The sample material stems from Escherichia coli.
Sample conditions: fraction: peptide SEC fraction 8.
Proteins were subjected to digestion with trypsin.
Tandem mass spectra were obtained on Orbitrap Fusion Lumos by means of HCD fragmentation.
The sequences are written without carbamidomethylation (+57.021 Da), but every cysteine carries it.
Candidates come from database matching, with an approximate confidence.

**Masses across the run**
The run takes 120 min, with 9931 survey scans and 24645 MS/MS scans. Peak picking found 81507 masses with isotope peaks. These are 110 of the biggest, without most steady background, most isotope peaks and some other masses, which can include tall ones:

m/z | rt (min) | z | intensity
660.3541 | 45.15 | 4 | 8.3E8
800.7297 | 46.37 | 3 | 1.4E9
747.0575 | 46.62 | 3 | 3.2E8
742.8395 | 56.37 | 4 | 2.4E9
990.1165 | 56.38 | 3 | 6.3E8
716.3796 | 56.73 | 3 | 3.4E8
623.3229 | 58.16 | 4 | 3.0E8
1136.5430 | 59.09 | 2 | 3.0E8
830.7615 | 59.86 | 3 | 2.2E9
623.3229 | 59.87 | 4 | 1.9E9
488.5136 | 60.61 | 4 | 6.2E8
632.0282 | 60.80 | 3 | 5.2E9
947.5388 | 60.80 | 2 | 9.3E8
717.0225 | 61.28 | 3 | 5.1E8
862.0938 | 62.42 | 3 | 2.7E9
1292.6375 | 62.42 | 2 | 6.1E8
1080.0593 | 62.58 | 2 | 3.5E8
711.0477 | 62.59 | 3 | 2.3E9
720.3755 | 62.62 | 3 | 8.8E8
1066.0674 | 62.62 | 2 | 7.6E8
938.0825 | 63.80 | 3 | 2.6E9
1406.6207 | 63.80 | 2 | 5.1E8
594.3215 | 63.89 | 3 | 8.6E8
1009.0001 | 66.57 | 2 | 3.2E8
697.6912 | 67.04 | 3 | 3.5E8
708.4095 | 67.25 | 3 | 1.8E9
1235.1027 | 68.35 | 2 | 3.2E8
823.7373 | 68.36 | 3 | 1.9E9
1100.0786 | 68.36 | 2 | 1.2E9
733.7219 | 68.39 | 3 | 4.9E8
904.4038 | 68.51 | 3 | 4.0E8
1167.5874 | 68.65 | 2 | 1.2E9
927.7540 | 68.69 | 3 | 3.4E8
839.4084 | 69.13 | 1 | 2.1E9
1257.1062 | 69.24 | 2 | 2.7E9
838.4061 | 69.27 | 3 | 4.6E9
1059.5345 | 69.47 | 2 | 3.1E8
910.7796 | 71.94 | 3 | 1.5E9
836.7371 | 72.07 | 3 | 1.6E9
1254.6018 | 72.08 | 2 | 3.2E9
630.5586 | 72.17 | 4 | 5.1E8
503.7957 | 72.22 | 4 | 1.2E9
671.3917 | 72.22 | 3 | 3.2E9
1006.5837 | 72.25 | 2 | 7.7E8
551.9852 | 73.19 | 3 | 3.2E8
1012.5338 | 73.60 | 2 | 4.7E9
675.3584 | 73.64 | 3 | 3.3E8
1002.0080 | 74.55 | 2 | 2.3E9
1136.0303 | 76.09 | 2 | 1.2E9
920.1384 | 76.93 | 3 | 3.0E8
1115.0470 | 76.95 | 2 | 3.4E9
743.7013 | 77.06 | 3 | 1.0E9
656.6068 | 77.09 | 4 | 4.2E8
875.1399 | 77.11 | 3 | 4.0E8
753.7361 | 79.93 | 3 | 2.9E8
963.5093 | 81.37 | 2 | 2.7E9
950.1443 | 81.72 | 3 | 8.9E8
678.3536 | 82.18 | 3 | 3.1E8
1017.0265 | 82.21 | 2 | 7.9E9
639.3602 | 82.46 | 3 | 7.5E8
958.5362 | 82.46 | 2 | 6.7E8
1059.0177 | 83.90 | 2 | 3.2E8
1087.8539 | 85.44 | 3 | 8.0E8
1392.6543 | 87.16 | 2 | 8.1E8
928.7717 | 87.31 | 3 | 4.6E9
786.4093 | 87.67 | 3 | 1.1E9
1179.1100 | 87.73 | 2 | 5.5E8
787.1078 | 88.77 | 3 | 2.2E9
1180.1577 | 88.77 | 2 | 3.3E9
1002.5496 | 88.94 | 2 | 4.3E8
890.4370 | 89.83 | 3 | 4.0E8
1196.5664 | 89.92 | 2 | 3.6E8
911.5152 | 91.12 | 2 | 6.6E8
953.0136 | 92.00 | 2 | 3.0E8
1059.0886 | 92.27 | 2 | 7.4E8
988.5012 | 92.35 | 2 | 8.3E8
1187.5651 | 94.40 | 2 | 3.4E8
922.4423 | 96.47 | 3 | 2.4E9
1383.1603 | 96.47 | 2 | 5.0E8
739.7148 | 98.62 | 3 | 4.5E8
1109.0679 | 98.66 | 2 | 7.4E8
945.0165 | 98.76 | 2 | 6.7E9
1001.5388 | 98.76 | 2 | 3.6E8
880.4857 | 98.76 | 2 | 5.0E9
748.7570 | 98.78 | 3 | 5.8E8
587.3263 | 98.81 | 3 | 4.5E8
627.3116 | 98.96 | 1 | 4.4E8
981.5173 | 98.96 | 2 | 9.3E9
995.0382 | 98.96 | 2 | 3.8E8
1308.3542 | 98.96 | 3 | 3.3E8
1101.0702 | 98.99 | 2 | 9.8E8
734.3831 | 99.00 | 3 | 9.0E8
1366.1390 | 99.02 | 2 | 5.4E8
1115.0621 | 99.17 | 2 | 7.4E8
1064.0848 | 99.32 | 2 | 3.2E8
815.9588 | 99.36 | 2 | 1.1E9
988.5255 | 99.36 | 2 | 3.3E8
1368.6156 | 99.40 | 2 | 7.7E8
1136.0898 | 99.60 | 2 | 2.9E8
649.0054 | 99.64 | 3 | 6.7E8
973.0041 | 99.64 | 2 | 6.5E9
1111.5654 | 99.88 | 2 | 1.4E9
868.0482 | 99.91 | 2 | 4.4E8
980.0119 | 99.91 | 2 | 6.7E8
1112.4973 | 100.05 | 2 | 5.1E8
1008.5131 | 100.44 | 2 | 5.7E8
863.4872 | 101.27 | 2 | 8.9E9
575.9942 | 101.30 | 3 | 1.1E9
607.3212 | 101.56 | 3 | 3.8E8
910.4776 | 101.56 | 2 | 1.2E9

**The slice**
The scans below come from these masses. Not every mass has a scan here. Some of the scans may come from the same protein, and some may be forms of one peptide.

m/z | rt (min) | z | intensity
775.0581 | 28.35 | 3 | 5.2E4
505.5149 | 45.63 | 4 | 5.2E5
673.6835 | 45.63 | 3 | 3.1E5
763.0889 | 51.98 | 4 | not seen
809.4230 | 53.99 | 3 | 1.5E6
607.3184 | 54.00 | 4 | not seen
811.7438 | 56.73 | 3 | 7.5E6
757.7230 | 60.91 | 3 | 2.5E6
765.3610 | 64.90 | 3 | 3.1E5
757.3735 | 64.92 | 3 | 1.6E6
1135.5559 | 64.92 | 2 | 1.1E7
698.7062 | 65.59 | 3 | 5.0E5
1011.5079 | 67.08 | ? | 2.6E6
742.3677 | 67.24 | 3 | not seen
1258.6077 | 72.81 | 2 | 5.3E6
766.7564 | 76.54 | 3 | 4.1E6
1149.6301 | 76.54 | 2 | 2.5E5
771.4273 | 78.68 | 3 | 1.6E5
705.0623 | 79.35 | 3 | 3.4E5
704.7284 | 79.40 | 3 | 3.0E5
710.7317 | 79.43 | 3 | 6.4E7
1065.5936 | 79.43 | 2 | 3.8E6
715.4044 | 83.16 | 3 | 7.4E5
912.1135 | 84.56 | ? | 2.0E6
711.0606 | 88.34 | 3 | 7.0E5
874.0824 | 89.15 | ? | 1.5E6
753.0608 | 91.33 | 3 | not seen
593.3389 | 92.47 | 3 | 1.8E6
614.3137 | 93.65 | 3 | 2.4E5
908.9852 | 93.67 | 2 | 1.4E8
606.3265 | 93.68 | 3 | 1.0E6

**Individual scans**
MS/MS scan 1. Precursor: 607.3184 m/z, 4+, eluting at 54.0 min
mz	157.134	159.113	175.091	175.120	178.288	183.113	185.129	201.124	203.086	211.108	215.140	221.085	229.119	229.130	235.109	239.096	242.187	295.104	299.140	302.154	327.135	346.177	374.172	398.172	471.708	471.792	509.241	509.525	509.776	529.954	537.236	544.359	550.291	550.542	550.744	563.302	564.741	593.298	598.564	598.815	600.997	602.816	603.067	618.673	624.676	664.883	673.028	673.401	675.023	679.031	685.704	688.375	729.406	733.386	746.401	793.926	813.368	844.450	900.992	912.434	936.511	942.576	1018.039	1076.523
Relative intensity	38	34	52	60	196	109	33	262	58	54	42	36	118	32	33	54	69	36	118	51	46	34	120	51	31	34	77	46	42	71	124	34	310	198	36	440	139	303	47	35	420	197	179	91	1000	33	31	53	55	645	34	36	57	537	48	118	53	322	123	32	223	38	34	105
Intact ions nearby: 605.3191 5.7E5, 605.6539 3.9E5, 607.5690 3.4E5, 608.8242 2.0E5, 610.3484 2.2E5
Peptide matches:
1) EVYYALTEEEKEGVLEQLKR: secure
Protein: DNA topoisomerase 4 subunit B (parE, P20083)
What each peak is:
m/z 175.120: y_1
m/z 544.359: y_4
m/z 673.401: y_5
m/z 942.576: y_8
m/z 471.792: y_8++
m/z 664.883: y_11++
m/z 729.406: y_12++
m/z 793.926: y_13++
m/z 844.450: y_14++
m/z 563.302: y_14+++
m/z 900.992: y_15++
m/z 600.997: y_15+++
m/z 936.511: y_16++
m/z 624.676: y_16+++
m/z 1018.039: y_17++
m/z 679.031: y_17+++
m/z 509.525: y_17++++
m/z 733.386: y_18+++
m/z 550.291: y_18++++
m/z 229.119: b_2
m/z 211.108: b_2-H2O
m/z 374.172: b_3-H2O
m/z 537.236: b_4-H2O
m/z 201.124: a_2
m/z 602.816: precursor-H2O++++
m/z 603.067: precursor-NH3++++
m/z 157.134: internal-AL-CO
m/z 185.129: internal-AL
m/z 215.140: internal-LT
m/z 235.109: internal-YA
m/z 242.187: internal-LK
m/z 299.140: internal-YY-CO
m/z 327.135: internal-YY
m/z 398.172: internal-YYA
m/z 509.776: y_17++++ isotope
m/z 550.542: y_18++++ isotope

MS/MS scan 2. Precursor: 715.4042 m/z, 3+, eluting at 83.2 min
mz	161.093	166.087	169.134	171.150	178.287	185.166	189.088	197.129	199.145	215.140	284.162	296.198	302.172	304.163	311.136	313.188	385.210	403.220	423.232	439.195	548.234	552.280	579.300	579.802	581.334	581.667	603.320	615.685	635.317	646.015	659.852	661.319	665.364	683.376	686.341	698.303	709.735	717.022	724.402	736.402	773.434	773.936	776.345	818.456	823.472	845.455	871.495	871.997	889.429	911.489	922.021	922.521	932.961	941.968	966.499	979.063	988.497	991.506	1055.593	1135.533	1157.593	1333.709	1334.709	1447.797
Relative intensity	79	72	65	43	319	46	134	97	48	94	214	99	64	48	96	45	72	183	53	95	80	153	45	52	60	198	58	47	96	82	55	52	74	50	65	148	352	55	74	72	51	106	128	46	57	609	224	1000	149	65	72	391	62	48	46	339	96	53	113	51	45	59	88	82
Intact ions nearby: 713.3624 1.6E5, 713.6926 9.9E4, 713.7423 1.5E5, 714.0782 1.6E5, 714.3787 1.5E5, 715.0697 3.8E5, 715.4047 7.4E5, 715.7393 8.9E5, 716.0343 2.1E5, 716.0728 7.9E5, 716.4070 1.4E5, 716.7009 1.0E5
Peptide matches: unidentified

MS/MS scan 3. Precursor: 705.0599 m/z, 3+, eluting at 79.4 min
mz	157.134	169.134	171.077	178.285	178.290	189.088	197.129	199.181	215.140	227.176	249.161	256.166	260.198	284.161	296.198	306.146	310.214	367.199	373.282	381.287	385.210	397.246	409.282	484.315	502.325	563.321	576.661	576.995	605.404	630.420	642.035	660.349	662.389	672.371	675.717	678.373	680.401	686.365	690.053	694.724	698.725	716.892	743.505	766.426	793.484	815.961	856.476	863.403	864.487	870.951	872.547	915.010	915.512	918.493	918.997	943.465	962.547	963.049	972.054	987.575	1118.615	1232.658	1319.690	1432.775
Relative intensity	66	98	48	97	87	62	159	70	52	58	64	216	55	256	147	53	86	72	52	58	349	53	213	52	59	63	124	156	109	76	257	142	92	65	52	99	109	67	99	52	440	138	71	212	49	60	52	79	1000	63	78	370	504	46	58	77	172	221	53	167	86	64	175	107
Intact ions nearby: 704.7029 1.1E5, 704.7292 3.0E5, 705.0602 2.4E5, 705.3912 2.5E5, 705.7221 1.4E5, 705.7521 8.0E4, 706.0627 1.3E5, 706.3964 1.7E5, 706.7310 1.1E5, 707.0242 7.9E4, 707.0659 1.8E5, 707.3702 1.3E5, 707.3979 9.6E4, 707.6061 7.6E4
Peptide matches: none found

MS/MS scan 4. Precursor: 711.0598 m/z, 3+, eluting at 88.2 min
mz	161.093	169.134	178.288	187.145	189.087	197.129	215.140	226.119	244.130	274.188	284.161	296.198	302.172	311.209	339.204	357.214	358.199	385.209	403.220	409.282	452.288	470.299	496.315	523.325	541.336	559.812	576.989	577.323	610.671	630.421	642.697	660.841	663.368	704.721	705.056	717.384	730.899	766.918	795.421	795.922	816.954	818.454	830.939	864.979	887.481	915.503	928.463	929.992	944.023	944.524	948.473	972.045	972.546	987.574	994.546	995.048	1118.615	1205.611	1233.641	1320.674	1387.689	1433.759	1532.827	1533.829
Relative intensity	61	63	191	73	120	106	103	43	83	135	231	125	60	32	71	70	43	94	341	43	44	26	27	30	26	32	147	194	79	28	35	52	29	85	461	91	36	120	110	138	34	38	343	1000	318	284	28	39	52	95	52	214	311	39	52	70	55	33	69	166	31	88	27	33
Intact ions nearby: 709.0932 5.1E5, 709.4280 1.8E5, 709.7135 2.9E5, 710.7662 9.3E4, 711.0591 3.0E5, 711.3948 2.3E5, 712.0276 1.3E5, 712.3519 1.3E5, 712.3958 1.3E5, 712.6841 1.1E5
Peptide matches:
1) STLTPVVISN(+0.98)MDEIKELIK: secure
Protein: PTS system glucose-specific EIIA component (crr, P69783)
What each peak is:
m/z 187.145: y_3++
m/z 630.421: y_5
m/z 987.574: y_8
m/z 1118.615: y_9
m/z 559.812: y_9++
m/z 1233.641: y_10
m/z 1320.674: y_11
m/z 660.841: y_11++
m/z 1433.759: y_12
m/z 717.384: y_12++
m/z 1532.827: y_13
m/z 766.918: y_13++
m/z 864.979: y_15++
m/z 915.503: y_16++
m/z 610.671: y_16+++
m/z 972.045: y_17++
m/z 189.087: b_2
m/z 302.172: b_3
m/z 403.220: b_4
m/z 284.161: b_3-H2O
m/z 385.209: b_4-H2O
m/z 161.093: a_2
m/z 705.056: precursor-H2O+++
m/z 169.134: internal-PV-CO
m/z 197.129: internal-PV
m/z 215.140: internal-TL
m/z 296.198: internal-PVV
m/z 409.282: internal-PVVI
m/z 496.315: internal-PVVIS
m/z 972.546: y_17++ isotope
m/z 1533.829: y_13 isotope

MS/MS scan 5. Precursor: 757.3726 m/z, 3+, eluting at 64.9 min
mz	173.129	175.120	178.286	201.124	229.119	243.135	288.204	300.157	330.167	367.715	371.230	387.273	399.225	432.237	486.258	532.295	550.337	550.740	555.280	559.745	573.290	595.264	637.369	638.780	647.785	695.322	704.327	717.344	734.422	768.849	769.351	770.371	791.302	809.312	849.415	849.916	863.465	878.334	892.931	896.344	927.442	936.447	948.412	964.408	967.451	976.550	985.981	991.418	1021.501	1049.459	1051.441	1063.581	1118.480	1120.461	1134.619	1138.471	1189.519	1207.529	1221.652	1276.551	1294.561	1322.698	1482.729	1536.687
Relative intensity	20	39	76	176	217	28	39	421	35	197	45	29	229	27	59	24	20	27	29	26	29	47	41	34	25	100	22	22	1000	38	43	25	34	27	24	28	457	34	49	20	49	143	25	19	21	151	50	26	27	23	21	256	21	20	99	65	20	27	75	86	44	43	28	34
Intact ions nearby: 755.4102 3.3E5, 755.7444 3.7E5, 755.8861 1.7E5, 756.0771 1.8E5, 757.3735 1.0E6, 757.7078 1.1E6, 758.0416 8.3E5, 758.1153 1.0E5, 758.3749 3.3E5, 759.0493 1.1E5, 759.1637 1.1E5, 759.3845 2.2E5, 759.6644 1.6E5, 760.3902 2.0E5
Peptide matches:
1) DLAVSSGSACTSASLEPSYVLR: secure
Protein: Cysteine desulfurase IscS (iscS, P0A6B9)
What each peak is:
m/z 175.120: y_1
m/z 288.204: y_2
m/z 387.273: y_3
m/z 550.337: y_4
m/z 637.369: y_5
m/z 734.422: y_6
m/z 367.715: y_6++
m/z 863.465: y_7
m/z 432.237: y_7++
m/z 976.550: y_8
m/z 1063.581: y_9
m/z 532.295: y_9++
m/z 1134.619: y_10
m/z 1221.652: y_11
m/z 1322.698: y_12
m/z 1482.729: y_13
m/z 849.415: y_16++
m/z 892.931: y_17++
m/z 936.447: y_18++
m/z 985.981: y_19++
m/z 1021.501: y_20++
m/z 229.119: b_2
m/z 300.157: b_3
m/z 399.225: b_4
m/z 486.258: b_5
m/z 573.290: b_6
m/z 717.344: b_8
m/z 948.412: b_10
m/z 1049.459: b_11
m/z 1207.529: b_13
m/z 1294.561: b_14
m/z 1536.687: b_16
m/z 927.442: y_18-H2O++
m/z 555.280: b_6-H2O
m/z 770.371: b_9-H2O
m/z 1118.480: b_12-H2O
m/z 1189.519: b_13-H2O
m/z 1276.551: b_14-H2O
m/z 201.124: a_2
m/z 371.230: a_4
m/z 243.135: internal-LE
m/z 330.167: internal-SLE
m/z 849.916: y_16++ isotope

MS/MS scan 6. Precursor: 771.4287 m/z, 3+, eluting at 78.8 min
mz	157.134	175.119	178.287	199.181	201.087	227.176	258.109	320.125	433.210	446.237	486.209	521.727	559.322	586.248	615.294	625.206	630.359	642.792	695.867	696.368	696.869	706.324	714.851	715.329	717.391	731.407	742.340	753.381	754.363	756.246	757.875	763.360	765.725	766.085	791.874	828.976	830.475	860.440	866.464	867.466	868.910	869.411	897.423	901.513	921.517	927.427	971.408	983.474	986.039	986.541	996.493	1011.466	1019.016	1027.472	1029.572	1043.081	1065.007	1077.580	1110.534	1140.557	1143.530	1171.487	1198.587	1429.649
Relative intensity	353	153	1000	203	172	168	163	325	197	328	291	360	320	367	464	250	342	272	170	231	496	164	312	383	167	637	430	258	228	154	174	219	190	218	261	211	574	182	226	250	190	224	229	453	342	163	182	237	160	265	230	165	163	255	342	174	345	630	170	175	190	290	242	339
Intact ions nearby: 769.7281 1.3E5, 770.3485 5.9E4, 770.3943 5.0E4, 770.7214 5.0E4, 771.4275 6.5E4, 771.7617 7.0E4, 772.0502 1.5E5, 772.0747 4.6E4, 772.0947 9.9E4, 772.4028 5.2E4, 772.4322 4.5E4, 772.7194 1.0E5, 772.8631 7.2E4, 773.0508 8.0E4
Peptide matches: no peptide assigned

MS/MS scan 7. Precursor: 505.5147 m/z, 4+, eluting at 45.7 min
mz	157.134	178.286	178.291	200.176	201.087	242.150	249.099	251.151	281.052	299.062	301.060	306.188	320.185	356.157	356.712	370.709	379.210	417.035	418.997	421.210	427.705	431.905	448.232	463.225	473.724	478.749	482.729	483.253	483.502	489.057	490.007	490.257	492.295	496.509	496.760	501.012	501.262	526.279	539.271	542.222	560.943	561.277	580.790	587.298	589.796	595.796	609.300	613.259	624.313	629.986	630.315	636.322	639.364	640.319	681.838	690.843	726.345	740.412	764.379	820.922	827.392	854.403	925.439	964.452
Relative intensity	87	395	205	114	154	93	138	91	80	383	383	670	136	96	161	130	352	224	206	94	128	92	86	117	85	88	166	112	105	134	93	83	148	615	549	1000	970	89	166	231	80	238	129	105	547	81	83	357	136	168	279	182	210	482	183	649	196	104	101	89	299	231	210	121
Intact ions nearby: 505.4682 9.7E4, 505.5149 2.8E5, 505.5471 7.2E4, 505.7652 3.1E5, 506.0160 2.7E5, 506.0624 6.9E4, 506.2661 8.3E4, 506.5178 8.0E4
Peptide matches:
1) LQHLFTTTLHTLAGEHEA: secure
Protein: Nuclease SbcCD subunit D (sbcD, P0AG77)
What each peak is:
m/z 356.157: y_3
m/z 542.222: y_5
m/z 613.259: y_6
m/z 726.345: y_7
m/z 827.392: y_8
m/z 964.452: y_9
m/z 482.729: y_9++
m/z 539.271: y_10++
m/z 589.796: y_11++
m/z 640.319: y_12++
m/z 690.843: y_13++
m/z 764.379: y_14++
m/z 820.922: y_15++
m/z 242.150: b_2
m/z 379.210: b_3
m/z 492.295: b_4
m/z 639.364: b_5
m/z 320.185: b_5++
m/z 740.412: b_6
m/z 370.709: b_6++
m/z 431.905: b_11+++
m/z 201.087: y_2-H2O
m/z 473.724: y_9-H2O++
m/z 580.790: y_11-H2O++
m/z 681.838: y_13-H2O++
m/z 501.012: precursor-H2O++++
m/z 501.262: precursor-NH3++++
m/z 251.151: internal-HL
m/z 526.279: internal-QHLF

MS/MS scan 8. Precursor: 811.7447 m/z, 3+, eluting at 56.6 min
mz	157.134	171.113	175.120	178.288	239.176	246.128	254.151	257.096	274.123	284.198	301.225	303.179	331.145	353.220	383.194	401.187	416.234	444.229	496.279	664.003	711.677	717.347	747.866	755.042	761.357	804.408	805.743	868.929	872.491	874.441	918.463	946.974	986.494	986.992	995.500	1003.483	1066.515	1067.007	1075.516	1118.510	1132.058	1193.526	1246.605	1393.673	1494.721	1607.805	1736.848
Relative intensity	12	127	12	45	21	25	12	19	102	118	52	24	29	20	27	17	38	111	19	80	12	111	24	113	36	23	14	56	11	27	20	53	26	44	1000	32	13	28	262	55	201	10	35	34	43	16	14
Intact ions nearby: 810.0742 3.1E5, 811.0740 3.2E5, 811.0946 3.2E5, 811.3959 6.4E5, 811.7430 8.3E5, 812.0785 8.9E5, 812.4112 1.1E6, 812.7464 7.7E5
Peptide matches:
1) AVLCPGVEITFKDEINNTEQR: secure
Protein: DNA topoisomerase 4 subunit B (parE, P20083)
What each peak is:
m/z 175.120: y_1
m/z 303.179: y_2
m/z 761.357: y_6
m/z 874.441: y_7
m/z 1003.483: y_8
m/z 1118.510: y_9
m/z 1246.605: y_10
m/z 1393.673: y_11
m/z 1494.721: y_12
m/z 747.866: y_12++
m/z 1607.805: y_13
m/z 804.408: y_13++
m/z 1736.848: y_14
m/z 868.929: y_14++
m/z 918.463: y_15++
m/z 946.974: y_16++
m/z 995.500: y_17++
m/z 1075.516: y_18++
m/z 717.347: y_18+++
m/z 1132.058: y_19++
m/z 755.042: y_19+++
m/z 171.113: b_2
m/z 284.198: b_3
m/z 444.229: b_4
m/z 986.494: y_17-H2O++
m/z 986.992: y_17-NH3++
m/z 1066.515: y_18-H2O++
m/z 1067.007: y_18-NH3++
m/z 416.234: a_4
m/z 805.743: precursor-H2O+++
m/z 246.128: internal-LC-CO
m/z 254.151: internal-PGV
m/z 274.123: internal-LC
m/z 383.194: internal-PGVE
m/z 496.279: internal-PGVEI

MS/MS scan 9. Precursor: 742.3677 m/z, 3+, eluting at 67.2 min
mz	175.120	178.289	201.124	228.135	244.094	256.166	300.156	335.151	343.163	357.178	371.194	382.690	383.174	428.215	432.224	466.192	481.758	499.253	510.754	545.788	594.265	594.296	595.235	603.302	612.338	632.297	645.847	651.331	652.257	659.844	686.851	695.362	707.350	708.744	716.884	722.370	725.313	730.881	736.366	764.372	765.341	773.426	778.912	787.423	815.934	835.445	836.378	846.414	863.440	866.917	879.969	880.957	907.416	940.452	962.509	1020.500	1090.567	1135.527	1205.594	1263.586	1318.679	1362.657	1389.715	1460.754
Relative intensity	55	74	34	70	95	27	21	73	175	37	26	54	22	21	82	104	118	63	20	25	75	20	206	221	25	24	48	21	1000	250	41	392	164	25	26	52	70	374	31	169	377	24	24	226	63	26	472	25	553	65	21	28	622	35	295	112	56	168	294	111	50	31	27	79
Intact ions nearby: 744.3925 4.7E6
Peptide matches:
1) HVNNEIGVVQDIAAIGEMCR: secure
Protein: Cysteine desulfurase IscS (iscS, P0A6B9)
What each peak is:
m/z 175.120: y_1
m/z 335.151: y_2
m/z 466.192: y_3
m/z 595.235: y_4
m/z 652.257: y_5
m/z 765.341: y_6
m/z 383.174: y_6++
m/z 836.378: y_7
m/z 907.416: y_8
m/z 1020.500: y_9
m/z 510.754: y_9++
m/z 1135.527: y_10
m/z 1263.586: y_11
m/z 632.297: y_11++
m/z 1362.657: y_12
m/z 594.265: b_5
m/z 707.350: b_6
m/z 764.372: b_7
m/z 382.690: b_7++
m/z 863.440: b_8
m/z 432.224: b_8++
m/z 962.509: b_9
m/z 481.758: b_9++
m/z 1090.567: b_10
m/z 545.788: b_10++
m/z 1205.594: b_11
m/z 603.302: b_11++
m/z 1318.679: b_12
m/z 659.844: b_12++
m/z 1389.715: b_13
m/z 695.362: b_13++
m/z 1460.754: b_14
m/z 730.881: b_14++
m/z 787.423: b_15++
m/z 815.934: b_16++
m/z 846.414: b_8-NH3
m/z 594.296: b_11-H2O++
m/z 651.331: b_12-NH3++
m/z 686.851: b_13-NH3++
m/z 722.370: b_14-NH3++
m/z 778.912: b_15-NH3++
m/z 835.445: a_8
m/z 736.366: precursor-H2O+++
m/z 228.135: internal-VQ
m/z 244.094: internal-NE
m/z 256.166: internal-GVV
m/z 300.156: internal-EIG
m/z 343.163: internal-VQD
m/z 357.178: internal-NEI
m/z 371.194: internal-DIAA
m/z 428.215: internal-QDIA

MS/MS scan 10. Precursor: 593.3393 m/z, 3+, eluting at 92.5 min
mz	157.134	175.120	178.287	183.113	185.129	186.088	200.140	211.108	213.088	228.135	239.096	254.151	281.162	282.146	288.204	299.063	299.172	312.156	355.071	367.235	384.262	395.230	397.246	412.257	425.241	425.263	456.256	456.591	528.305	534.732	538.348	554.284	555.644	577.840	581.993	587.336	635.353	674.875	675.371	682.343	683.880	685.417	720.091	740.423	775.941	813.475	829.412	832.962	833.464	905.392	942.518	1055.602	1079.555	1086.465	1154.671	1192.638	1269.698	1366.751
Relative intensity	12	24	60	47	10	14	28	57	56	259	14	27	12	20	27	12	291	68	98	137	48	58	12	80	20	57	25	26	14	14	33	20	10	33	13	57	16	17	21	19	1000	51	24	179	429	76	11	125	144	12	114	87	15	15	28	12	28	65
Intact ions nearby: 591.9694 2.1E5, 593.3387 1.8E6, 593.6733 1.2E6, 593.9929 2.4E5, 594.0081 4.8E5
Peptide matches:
1) LNALPDVLEQFIHLR: secure
Protein: ATP synthase subunit delta (atpH, P0ABA5)
What each peak is:
m/z 175.120: y_1
m/z 288.204: y_2
m/z 425.263: y_3
m/z 538.348: y_4
m/z 685.417: y_5
m/z 813.475: y_6
m/z 942.518: y_7
m/z 1055.602: y_8
m/z 528.305: y_8++
m/z 1154.671: y_9
m/z 577.840: y_9++
m/z 1269.698: y_10
m/z 635.353: y_10++
m/z 1366.751: y_11
m/z 683.880: y_11++
m/z 740.423: y_12++
m/z 775.941: y_13++
m/z 832.962: y_14++
m/z 555.644: y_14+++
m/z 228.135: b_2
m/z 299.172: b_3
m/z 412.257: b_4
m/z 674.875: y_11-H2O++
m/z 675.371: y_11-NH3++
m/z 211.108: b_2-NH3
m/z 281.162: b_3-H2O
m/z 282.146: b_3-NH3
m/z 395.230: b_4-NH3
m/z 200.140: a_2
m/z 384.262: a_4
m/z 587.336: precursor-H2O+++
m/z 157.134: internal-AL-CO
m/z 185.129: internal-AL
m/z 186.088: internal-NA
m/z 213.088: internal-PD
m/z 312.156: internal-PDV
m/z 425.241: internal-LPDV
m/z 554.284: internal-PDVLE
m/z 682.343: internal-PDVLEQ
m/z 833.464: y_14++ isotope

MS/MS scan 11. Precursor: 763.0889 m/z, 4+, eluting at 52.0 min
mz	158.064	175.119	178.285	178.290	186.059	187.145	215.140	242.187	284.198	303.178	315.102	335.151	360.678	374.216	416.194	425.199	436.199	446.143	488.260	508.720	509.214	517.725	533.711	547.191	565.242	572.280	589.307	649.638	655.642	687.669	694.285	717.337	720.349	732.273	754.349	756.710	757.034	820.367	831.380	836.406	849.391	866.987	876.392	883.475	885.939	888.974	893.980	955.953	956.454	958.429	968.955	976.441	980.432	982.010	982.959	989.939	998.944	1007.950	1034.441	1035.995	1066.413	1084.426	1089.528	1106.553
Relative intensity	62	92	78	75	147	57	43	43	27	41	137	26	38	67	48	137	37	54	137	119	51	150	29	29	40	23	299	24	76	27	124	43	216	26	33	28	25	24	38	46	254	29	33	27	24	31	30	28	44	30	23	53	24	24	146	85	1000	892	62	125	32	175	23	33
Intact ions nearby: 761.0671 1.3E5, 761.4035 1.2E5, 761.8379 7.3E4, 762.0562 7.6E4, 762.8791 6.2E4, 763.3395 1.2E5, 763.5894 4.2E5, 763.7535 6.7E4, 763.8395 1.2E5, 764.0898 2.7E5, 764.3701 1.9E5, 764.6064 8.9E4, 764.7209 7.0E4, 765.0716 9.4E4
Peptide matches: unidentified

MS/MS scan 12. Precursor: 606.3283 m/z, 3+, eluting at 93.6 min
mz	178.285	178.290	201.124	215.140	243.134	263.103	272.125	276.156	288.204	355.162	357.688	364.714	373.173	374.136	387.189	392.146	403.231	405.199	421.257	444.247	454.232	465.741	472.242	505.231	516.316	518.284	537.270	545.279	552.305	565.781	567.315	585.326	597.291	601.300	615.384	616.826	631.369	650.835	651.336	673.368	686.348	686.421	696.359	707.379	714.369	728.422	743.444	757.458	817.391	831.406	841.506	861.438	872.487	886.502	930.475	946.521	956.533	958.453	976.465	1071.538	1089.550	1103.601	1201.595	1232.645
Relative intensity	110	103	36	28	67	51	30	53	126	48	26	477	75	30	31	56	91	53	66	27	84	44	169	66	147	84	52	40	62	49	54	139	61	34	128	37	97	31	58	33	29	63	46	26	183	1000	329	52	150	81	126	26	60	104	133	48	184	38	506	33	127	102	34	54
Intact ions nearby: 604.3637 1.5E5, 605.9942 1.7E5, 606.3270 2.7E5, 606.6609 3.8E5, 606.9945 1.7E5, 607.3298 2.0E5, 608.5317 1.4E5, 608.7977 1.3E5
Peptide matches:
1) VGDTVIEFDLPLLEEK: secure
Protein: PTS system glucose-specific EIIA component (crr, P69783)
What each peak is:
m/z 276.156: y_2
m/z 405.199: y_3
m/z 518.284: y_4
m/z 631.369: y_5
m/z 728.422: y_6
m/z 364.714: y_6++
m/z 841.506: y_7
m/z 421.257: y_7++
m/z 956.533: y_8
m/z 1103.601: y_9
m/z 552.305: y_9++
m/z 1232.645: y_10
m/z 616.826: y_10++
m/z 673.368: y_11++
m/z 272.125: b_3
m/z 373.173: b_4
m/z 472.242: b_5
m/z 585.326: b_6
m/z 714.369: b_7
m/z 861.438: b_8
m/z 976.465: b_9
m/z 1089.550: b_10
m/z 387.189: y_3-H2O
m/z 355.162: b_4-H2O
m/z 454.232: b_5-H2O
m/z 567.315: b_6-H2O
m/z 696.359: b_7-H2O
m/z 958.453: b_9-H2O
m/z 1071.538: b_10-H2O
m/z 444.247: a_5
m/z 201.124: internal-TV
m/z 215.140: internal-IE-CO
m/z 243.134: internal-IE
m/z 263.103: internal-FD
m/z 374.136: internal-EFD-H2O
m/z 392.146: internal-EFD
m/z 505.231: internal-IEFD

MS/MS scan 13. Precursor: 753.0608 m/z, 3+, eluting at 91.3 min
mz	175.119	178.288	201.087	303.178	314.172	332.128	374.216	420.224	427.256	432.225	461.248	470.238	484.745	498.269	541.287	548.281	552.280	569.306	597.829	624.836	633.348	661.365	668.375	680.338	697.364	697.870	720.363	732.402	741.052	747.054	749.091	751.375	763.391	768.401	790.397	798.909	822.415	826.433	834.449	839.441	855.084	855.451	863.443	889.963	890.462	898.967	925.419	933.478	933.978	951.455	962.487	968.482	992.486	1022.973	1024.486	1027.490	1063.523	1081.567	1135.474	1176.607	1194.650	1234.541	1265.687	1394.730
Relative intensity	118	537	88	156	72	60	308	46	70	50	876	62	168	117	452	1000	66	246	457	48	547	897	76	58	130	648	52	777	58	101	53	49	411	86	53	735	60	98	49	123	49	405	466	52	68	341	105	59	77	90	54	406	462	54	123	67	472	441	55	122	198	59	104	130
Peptide matches:
1) LNQNVQAAELLAEMAISSAQR: secure
Protein: DNA topoisomerase 4 subunit B (parE, P20083)
What each peak is:
m/z 175.119: y_1
m/z 303.178: y_2
m/z 374.216: y_3
m/z 461.248: y_4
m/z 548.281: y_5
m/z 661.365: y_6
m/z 732.402: y_7
m/z 863.443: y_8
m/z 432.225: y_8++
m/z 992.486: y_9
m/z 1063.523: y_10
m/z 1176.607: y_11
m/z 470.238: b_4
m/z 569.306: b_5
m/z 697.364: b_6
m/z 768.401: b_7
m/z 839.441: b_8
m/z 968.482: b_9
m/z 1081.567: b_10
m/z 1194.650: b_11
m/z 1265.687: b_12
m/z 1394.730: b_13
m/z 552.280: b_5-NH3
m/z 680.338: b_6-NH3
m/z 751.375: b_7-NH3
m/z 822.415: b_8-NH3
m/z 951.455: b_9-NH3
m/z 747.054: precursor-H2O+++
m/z 201.087: internal-AE
m/z 314.172: internal-AEL
m/z 332.128: internal-AEM
m/z 427.256: internal-AELL

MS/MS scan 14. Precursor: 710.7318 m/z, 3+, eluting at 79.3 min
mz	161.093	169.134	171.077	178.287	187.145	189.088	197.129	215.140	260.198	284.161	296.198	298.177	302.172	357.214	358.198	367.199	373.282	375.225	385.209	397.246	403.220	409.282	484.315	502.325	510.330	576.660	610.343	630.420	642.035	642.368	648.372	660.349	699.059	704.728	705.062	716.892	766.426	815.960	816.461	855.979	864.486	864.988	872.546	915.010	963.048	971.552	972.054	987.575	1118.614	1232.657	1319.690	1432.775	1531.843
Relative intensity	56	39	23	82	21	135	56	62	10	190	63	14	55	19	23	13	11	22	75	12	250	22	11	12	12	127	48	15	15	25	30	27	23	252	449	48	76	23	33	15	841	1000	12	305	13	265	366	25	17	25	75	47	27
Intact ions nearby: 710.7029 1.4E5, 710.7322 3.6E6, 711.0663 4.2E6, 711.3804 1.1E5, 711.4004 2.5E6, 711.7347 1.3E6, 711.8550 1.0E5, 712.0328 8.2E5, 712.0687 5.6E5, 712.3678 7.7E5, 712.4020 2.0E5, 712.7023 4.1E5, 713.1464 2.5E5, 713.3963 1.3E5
Against scan 4, the neutral mass is about 0.98 Da lighter. Shared peaks include scan 4's b_2, b_3, b_4, y_3++, y_5, y_8 and y_9. Shifted by that mass, divided by the ion's charge: that scan's y_10 to 1232.657, y_11 to 1319.690, y_11++ to 660.349, y_12 to 1432.775, y_12++ to 716.892.
Peptide matches:
1) STLTPVVISNMDEIKELIK: secure
Protein: PTS system glucose-specific EIIA component (crr, P69783)
What each peak is:
m/z 260.198: y_2
m/z 373.282: y_3
m/z 187.145: y_3++
m/z 502.325: y_4
m/z 630.420: y_5
m/z 872.546: y_7
m/z 987.575: y_8
m/z 1118.614: y_9
m/z 1232.657: y_10
m/z 1319.690: y_11
m/z 660.349: y_11++
m/z 1432.775: y_12
m/z 716.892: y_12++
m/z 1531.843: y_13
m/z 766.426: y_13++
m/z 815.960: y_14++
m/z 864.486: y_15++
m/z 915.010: y_16++
m/z 610.343: y_16+++
m/z 971.552: y_17++
m/z 189.088: b_2
m/z 302.172: b_3
m/z 403.220: b_4
m/z 484.315: y_4-H2O
m/z 855.979: y_15-NH3++
m/z 963.048: y_17-NH3++
m/z 171.077: b_2-H2O
m/z 284.161: b_3-H2O
m/z 385.209: b_4-H2O
m/z 161.093: a_2
m/z 375.225: a_4
m/z 704.728: precursor-H2O+++
m/z 705.062: precursor-NH3+++
m/z 169.134: internal-PV-CO
m/z 197.129: internal-PV
m/z 215.140: internal-TL
m/z 296.198: internal-PVV
m/z 298.177: internal-TPV
m/z 397.246: internal-TPVV
m/z 409.282: internal-PVVI
m/z 816.461: y_14++ isotope
m/z 864.988: y_15++ isotope
m/z 972.054: y_17++ isotope

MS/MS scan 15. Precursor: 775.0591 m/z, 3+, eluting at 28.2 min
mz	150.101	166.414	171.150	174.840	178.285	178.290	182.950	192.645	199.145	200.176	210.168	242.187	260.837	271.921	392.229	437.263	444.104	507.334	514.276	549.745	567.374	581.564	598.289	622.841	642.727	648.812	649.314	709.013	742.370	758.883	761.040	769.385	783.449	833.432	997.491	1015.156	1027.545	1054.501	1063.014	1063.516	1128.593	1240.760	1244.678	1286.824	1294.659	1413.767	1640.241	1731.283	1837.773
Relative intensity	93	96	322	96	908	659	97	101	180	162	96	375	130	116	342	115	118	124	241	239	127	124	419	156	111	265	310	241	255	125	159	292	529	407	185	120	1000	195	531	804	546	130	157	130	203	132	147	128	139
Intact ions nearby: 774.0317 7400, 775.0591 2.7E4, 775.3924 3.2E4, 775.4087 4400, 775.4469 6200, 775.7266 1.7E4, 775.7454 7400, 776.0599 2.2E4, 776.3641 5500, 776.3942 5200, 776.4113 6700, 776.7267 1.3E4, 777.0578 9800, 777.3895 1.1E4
Peptide matches:
1) VVMSNHDFHKTPEAEEIIAR: uncertain
Protein: 3-dehydroquinate dehydratase (aroD, P05194), if the peptide is right
What each peak is:
m/z 1027.545: y_9
m/z 514.276: y_9++
m/z 1128.593: y_10
m/z 997.491: y_17++
m/z 1063.014: y_18++
m/z 709.013: y_18+++
m/z 199.145: b_2
m/z 598.289: b_10++
m/z 648.812: b_11++
m/z 1054.501: y_18-NH3++
m/z 171.150: a_2
m/z 769.385: precursor-NH3+++
m/z 649.314: b_11++ isotope
m/z 1063.516: y_18++ isotope

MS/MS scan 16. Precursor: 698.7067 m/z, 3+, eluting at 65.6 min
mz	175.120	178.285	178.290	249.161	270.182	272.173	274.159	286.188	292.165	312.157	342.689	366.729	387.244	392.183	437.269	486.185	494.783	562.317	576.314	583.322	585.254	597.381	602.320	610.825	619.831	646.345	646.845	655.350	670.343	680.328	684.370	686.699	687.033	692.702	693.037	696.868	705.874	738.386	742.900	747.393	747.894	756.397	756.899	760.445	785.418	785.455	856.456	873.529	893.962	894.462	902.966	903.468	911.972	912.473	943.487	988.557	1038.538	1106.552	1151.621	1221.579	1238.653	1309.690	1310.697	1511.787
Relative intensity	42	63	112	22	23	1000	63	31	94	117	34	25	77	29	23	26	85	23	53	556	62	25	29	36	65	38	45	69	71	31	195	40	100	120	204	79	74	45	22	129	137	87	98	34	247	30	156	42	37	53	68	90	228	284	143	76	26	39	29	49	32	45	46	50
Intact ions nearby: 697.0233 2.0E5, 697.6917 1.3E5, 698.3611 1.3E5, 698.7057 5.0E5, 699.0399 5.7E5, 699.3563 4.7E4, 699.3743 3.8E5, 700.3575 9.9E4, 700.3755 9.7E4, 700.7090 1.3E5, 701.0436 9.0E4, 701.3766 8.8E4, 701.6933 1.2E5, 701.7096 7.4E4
Peptide matches:
1) MK(+14.02)LPIYLDYSATTPVDPR: probable
Protein: Cysteine desulfurase IscS (iscS, P0A6B9)
What each peak is:
m/z 175.120: y_1
m/z 272.173: y_2
m/z 583.322: y_5
m/z 292.165: y_5++
m/z 684.370: y_6
m/z 342.689: y_6++
m/z 785.418: y_7
m/z 856.456: y_8
m/z 943.487: y_9
m/z 1106.552: y_10
m/z 1221.579: y_11
m/z 274.159: b_2
m/z 387.244: b_3
m/z 597.381: b_5
m/z 760.445: b_6
m/z 873.529: b_7
m/z 437.269: b_7++
m/z 988.557: b_8
m/z 494.783: b_8++
m/z 1151.621: b_9
m/z 576.314: b_9++
m/z 1238.653: b_10
m/z 619.831: b_10++
m/z 1309.690: b_11
m/z 655.350: b_11++
m/z 705.874: b_12++
m/z 1511.787: b_13
m/z 756.397: b_13++
m/z 911.972: b_16++
m/z 610.825: b_10-H2O++
m/z 646.345: b_11-H2O++
m/z 696.868: b_12-H2O++
m/z 747.393: b_13-H2O++
m/z 902.966: b_16-H2O++
m/z 692.702: precursor-H2O+++
m/z 693.037: precursor-NH3+++
m/z 312.157: internal-PVD
m/z 392.183: internal-YLD
m/z 602.320: internal-PIYLD
m/z 646.845: b_11-H2O++ isotope
m/z 747.894: b_13-H2O++ isotope
m/z 756.899: b_13++ isotope
m/z 903.468: b_16-H2O++ isotope
m/z 912.473: b_16++ isotope
m/z 1310.697: b_11 isotope

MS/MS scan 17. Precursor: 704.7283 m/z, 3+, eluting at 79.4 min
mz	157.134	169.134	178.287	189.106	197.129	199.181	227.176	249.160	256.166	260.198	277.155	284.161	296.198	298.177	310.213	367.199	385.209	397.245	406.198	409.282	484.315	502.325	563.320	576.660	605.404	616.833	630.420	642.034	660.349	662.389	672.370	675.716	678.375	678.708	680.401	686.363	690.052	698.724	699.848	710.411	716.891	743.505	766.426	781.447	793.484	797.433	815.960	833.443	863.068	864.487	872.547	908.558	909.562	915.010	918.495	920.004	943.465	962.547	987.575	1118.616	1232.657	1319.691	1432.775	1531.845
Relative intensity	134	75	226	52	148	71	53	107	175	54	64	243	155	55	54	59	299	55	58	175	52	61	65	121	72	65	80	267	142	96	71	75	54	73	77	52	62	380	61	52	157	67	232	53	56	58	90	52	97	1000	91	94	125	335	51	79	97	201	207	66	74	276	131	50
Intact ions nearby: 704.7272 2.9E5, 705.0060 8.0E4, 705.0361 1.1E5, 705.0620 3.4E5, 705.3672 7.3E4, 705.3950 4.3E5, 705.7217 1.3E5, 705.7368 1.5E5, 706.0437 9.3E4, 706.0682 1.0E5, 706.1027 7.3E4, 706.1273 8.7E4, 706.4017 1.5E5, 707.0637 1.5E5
Peptide matches:
1) ST(-18.01)LTPVVISNMDEIKELIK: outside chance
2) S(-18.01)TLTPVVISNMDEIKELIK: outside chance
3) STLT(-18.01)PVVISNMDEIKELIK: outside chance
Protein: PTS system glucose-specific EIIA component (crr, P69783), if the peptide is right
What each peak is (first sequence):
m/z 260.198: y_2
m/z 502.325: y_4
m/z 630.420: y_5
m/z 743.505: y_6
m/z 872.547: y_7
m/z 987.575: y_8
m/z 1118.616: y_9
m/z 1232.657: y_10
m/z 616.833: y_10++
m/z 1319.691: y_11
m/z 660.349: y_11++
m/z 1432.775: y_12
m/z 716.891: y_12++
m/z 1531.845: y_13
m/z 766.426: y_13++
m/z 815.960: y_14++
m/z 864.487: y_15++
m/z 915.010: y_16++
m/z 675.716: y_18+++
m/z 284.161: b_3
m/z 385.209: b_4
m/z 680.401: b_7
m/z 793.484: b_8
m/z 484.315: y_4-H2O
m/z 962.547: y_17-H2O++
m/z 367.199: b_4-H2O
m/z 563.320: b_6-H2O
m/z 662.389: b_7-H2O
m/z 256.166: a_3
m/z 698.724: precursor-H2O+++
m/z 169.134: internal-T(-18.01)L-CO
m/z 197.129: internal-T(-18.01)L
m/z 199.181: internal-LI-CO
m/z 227.176: internal-LI
m/z 296.198: internal-PVV
m/z 298.177: internal-T(-18.01)LT
m/z 397.245: internal-TPVV
m/z 409.282: internal-PVVI

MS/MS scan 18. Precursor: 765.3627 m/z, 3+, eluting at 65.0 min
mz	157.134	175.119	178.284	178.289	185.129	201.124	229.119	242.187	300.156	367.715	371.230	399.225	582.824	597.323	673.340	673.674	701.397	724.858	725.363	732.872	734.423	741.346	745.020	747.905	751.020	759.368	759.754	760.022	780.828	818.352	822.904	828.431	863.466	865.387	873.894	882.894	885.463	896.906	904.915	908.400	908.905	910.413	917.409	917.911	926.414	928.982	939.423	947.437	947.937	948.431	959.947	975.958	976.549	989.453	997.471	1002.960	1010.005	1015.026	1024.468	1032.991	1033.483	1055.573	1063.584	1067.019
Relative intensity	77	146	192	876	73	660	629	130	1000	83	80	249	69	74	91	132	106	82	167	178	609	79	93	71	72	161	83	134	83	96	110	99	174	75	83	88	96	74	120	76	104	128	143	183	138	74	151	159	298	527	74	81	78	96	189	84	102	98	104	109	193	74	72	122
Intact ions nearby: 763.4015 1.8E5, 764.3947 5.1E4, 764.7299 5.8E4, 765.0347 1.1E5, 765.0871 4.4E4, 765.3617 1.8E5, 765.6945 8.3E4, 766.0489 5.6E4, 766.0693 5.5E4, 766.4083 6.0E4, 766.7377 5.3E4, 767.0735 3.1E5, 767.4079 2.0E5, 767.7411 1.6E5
Peptide matches: unassigned

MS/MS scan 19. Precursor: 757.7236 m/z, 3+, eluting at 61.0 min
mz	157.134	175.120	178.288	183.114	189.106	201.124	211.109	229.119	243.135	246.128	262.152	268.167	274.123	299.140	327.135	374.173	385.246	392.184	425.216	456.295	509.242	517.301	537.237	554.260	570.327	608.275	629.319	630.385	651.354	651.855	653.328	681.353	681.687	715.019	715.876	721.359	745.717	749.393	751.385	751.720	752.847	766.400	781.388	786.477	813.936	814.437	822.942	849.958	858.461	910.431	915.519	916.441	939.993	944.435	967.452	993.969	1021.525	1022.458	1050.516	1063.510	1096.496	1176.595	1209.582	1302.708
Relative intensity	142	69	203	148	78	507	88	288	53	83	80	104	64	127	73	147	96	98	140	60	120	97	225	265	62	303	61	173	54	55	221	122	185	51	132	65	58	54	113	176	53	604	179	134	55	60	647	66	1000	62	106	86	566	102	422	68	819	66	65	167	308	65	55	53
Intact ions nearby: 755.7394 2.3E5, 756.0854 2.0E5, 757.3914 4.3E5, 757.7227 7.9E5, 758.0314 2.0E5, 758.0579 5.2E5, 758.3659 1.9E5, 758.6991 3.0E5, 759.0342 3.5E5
Peptide matches:
1) EVYYALTEEEKEGVLEQLK isolated at M+1: secure
Protein: DNA topoisomerase 4 subunit B (parE, P20083)
What each peak is:
m/z 517.301: y_4
m/z 630.385: y_5
m/z 786.477: y_7
m/z 915.519: y_8
m/z 651.354: y_11++
m/z 715.876: y_12++
m/z 766.400: y_13++
m/z 822.942: y_14++
m/z 858.461: y_15++
m/z 939.993: y_16++
m/z 1021.525: y_17++
m/z 681.353: y_17+++
m/z 229.119: b_2
m/z 392.184: b_3
m/z 813.936: y_14-H2O++
m/z 814.437: y_14-NH3++
m/z 211.109: b_2-H2O
m/z 374.173: b_3-H2O
m/z 537.237: b_4-H2O
m/z 608.275: b_5-H2O
m/z 721.359: b_6-H2O
m/z 201.124: a_2
m/z 751.385: precursor-H2O+++
m/z 751.720: precursor-NH3+++
m/z 243.135: internal-LE
m/z 299.140: internal-YY-CO
m/z 327.135: internal-YY
m/z 651.855: y_11++ isotope
m/z 681.687: y_17+++ isotope

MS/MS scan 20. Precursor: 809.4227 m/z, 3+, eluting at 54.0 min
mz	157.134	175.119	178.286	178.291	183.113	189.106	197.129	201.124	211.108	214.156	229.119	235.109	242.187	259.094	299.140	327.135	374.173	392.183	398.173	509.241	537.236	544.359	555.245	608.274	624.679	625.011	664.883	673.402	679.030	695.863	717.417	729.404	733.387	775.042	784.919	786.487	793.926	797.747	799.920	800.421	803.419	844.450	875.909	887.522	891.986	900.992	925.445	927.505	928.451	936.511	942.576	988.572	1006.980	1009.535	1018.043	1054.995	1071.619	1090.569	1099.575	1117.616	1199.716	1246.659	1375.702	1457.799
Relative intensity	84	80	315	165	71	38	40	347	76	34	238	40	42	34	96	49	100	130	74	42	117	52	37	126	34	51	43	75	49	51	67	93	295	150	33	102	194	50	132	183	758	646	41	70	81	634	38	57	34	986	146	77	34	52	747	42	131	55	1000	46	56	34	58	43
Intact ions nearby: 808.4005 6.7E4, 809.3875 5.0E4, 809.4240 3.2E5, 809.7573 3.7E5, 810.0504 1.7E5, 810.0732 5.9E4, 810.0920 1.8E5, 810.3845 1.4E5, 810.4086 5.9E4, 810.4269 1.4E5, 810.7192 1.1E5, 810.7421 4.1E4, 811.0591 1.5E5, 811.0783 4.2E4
The same neutral mass as scan 1, at another charge and at about the same time. Shared peaks include scan 1's y_12++, y_13++, y_14++, y_15++, y_16++, y_17++, y_17+++ and y_18+++.
Peptide matches:
1) EVYYALTEEEKEGVLEQLKR: secure
Protein: DNA topoisomerase 4 subunit B (parE, P20083)
What each peak is:
m/z 175.119: y_1
m/z 544.359: y_4
m/z 673.402: y_5
m/z 786.487: y_6
m/z 942.576: y_8
m/z 1071.619: y_9
m/z 1199.716: y_10
m/z 664.883: y_11++
m/z 1457.799: y_12
m/z 729.404: y_12++
m/z 793.926: y_13++
m/z 844.450: y_14++
m/z 900.992: y_15++
m/z 936.511: y_16++
m/z 1018.043: y_17++
m/z 679.030: y_17+++
m/z 1099.575: y_18++
m/z 733.387: y_18+++
m/z 229.119: b_2
m/z 392.183: b_3
m/z 555.245: b_4
m/z 784.919: y_13-H2O++
m/z 891.986: y_15-H2O++
m/z 927.505: y_16-H2O++
m/z 1009.535: y_17-NH3++
m/z 1090.569: y_18-H2O++
m/z 211.108: b_2-H2O
m/z 374.173: b_3-H2O
m/z 537.236: b_4-H2O
m/z 608.274: b_5-H2O
m/z 201.124: a_2
m/z 803.419: precursor-H2O+++
m/z 235.109: internal-YA
m/z 242.187: internal-LK
m/z 259.094: internal-EE
m/z 299.140: internal-YY-CO
m/z 327.135: internal-YY
m/z 398.173: internal-YYA

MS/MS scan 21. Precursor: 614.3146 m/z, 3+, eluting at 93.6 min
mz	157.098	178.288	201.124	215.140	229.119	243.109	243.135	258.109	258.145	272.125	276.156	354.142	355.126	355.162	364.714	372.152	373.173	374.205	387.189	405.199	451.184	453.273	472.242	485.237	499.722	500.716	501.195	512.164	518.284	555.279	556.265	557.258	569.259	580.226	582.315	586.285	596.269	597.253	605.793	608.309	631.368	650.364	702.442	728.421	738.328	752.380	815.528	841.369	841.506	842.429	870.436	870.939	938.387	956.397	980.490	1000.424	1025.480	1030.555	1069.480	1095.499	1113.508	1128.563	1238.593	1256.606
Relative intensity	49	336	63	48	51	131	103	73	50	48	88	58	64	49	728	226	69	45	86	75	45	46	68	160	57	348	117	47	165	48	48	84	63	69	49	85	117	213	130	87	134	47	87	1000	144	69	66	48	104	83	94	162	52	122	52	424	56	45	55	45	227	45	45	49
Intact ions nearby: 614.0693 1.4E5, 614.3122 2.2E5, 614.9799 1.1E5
Relative to scan 12, this peptide measures about 23.96 Da heavier. The peaks in common include scan 12's b_5, y_2, y_3, y_4, y_5, y_6, y_6++ and y_7. Moved by the same mass: that scan's b_9 to 1000.424, b_10 to 1113.508, y_8 to 980.490, y_10 to 1256.606.
Peptide matches:
1) VGDTVIEFDLPLLEEK, carrying an aluminium ion in place of three protons (+23.958 Da) at an undetermined site: probable
Protein: PTS system glucose-specific EIIA component (crr, P69783)
What each peak is:
m/z 276.156: y_2
m/z 405.199: y_3
m/z 518.284: y_4
m/z 631.368: y_5
m/z 728.421: y_6
m/z 364.714: y_6++
m/z 841.506: y_7
m/z 980.490: y_8
m/z 1256.606: y_10
m/z 157.098: b_2
m/z 272.125: b_3
m/z 373.173: b_4
m/z 472.242: b_5
m/z 1000.424: b_9
m/z 1113.508: b_10
m/z 258.145: y_2-H2O
m/z 387.189: y_3-H2O
m/z 555.279: y_9-H2O++
m/z 1238.593: y_10-H2O
m/z 355.162: b_4-H2O
m/z 1095.499: b_10-H2O
m/z 608.309: precursor-H2O+++
m/z 201.124: internal-TV
m/z 215.140: internal-IE-CO
m/z 243.135: internal-IE
m/z 453.273: internal-PLLE
m/z 582.315: internal-PLLEE

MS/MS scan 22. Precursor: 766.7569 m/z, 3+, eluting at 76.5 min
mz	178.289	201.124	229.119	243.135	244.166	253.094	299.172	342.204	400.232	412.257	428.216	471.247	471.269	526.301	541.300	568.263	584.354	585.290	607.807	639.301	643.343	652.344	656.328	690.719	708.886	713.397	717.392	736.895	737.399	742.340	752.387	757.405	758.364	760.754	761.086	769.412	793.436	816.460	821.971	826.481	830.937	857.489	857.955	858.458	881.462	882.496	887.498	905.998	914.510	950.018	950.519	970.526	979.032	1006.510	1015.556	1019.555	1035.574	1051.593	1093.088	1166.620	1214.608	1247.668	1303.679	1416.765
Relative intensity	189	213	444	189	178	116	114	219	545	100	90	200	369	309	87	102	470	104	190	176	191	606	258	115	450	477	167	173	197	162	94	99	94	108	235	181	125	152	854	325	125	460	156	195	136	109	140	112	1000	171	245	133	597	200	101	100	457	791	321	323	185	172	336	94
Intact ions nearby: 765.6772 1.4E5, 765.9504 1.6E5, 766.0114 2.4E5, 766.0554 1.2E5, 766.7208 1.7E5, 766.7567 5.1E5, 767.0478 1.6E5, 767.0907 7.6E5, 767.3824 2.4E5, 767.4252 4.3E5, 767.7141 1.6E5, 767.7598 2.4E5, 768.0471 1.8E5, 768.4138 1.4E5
Peptide matches:
1) LDLENAILIHDPQLELAPQR: secure
Protein: CDP-diacylglycerol--serine O-phosphatidyltransferase PssA (pssA, P23830)
What each peak is:
m/z 400.232: y_3
m/z 471.269: y_4
m/z 584.354: y_5
m/z 713.397: y_6
m/z 826.481: y_7
m/z 1051.593: y_9
m/z 526.301: y_9++
m/z 1166.620: y_10
m/z 1303.679: y_11
m/z 652.344: y_11++
m/z 1416.765: y_12
m/z 708.886: y_12++
m/z 821.971: y_14++
m/z 857.489: y_15++
m/z 979.032: y_17++
m/z 1035.574: y_18++
m/z 690.719: y_18+++
m/z 1093.088: y_19++
m/z 229.119: b_2
m/z 342.204: b_3
m/z 471.247: b_4
m/z 585.290: b_5
m/z 656.328: b_6
m/z 769.412: b_7
m/z 882.496: b_8
m/z 1247.668: b_11
m/z 736.895: b_13++
m/z 793.436: b_14++
m/z 857.955: b_15++
m/z 950.018: b_17++
m/z 643.343: y_11-H2O++
m/z 970.526: y_17-NH3++
m/z 568.263: b_5-NH3
m/z 639.301: b_6-NH3
m/z 752.387: b_7-NH3
m/z 201.124: a_2
m/z 760.754: precursor-H2O+++
m/z 761.086: precursor-NH3+++
m/z 243.135: internal-LE
m/z 253.094: internal-HD
m/z 299.172: internal-NAI
m/z 412.257: internal-NAIL
m/z 428.216: internal-LENA
m/z 737.399: b_13++ isotope
m/z 858.458: b_15++ isotope
m/z 950.519: b_17++ isotope

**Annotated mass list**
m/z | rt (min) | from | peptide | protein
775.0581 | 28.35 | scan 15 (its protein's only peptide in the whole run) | VVMSNHDFHKTPEAEEIIAR (uncertain) | aroD, if the peptide is right (rests on one peptide)
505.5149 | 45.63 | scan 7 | LQHLFTTTLHTLAGEHEA | sbcD
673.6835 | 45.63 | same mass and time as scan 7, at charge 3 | LQHLFTTTLHTLAGEHEA | sbcD
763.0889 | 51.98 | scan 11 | unknown | -
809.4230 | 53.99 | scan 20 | EVYYALTEEEKEGVLEQLKR | parE
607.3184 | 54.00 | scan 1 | EVYYALTEEEKEGVLEQLKR | parE
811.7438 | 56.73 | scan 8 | AVLCPGVEITFKDEINNTEQR | parE
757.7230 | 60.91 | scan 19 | EVYYALTEEEKEGVLEQLK isolated at M+1 | parE
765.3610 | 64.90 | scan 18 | unknown | -
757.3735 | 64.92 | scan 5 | DLAVSSGSACTSASLEPSYVLR | iscS
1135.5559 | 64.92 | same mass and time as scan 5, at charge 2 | DLAVSSGSACTSASLEPSYVLR | iscS
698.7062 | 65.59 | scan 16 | MK(+14.02)LPIYLDYSATTPVDPR | iscS
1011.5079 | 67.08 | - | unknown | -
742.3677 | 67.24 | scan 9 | HVNNEIGVVQDIAAIGEMCR | iscS
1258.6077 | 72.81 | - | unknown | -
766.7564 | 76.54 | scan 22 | LDLENAILIHDPQLELAPQR | pssA
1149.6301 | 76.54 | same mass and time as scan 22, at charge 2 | LDLENAILIHDPQLELAPQR | pssA
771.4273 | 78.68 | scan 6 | unknown | -
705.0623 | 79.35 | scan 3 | unknown | -
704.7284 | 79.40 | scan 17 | ST(-18.01)LTPVVISNMDEIKELIK (only a guess) | crr, if the peptide is right
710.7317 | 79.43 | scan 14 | STLTPVVISNMDEIKELIK | crr
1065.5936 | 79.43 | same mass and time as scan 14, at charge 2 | STLTPVVISNMDEIKELIK | crr
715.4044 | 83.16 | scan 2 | unknown | -
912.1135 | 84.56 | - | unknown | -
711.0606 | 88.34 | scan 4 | STLTPVVISN(+0.98)MDEIKELIK | crr
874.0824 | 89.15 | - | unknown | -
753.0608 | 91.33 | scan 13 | LNQNVQAAELLAEMAISSAQR | parE
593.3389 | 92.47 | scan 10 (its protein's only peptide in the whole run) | LNALPDVLEQFIHLR | atpH (rests on one peptide)
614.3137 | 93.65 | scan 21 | VGDTVIEFDLPLLEEK plus an aluminium ion in place of three protons (+23.958 Da), site not determined | crr
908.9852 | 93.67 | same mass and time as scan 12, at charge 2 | VGDTVIEFDLPLLEEK | crr
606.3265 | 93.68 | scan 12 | VGDTVIEFDLPLLEEK | crr

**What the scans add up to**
- Scans 1, 8, 13, 19 and 20: 4 peptides of DNA topoisomerase 4 subunit B (parE, P20083). These scans cover residues 192-212, 358-378 and 534-553 of its 630 residues.
- Scans 4, 12, 14 and 21: 2 peptides of PTS system glucose-specific EIIA component (crr, P69783). These scans cover residues 116-131 and 134-152 of its 169 residues. Scan 17 may belong here too.
- Scans 5, 9 and 16: 3 peptides of Cysteine desulfurase IscS (iscS, P0A6B9). These scans cover residues 1-18, 152-171 and 319-340 of its 404 residues.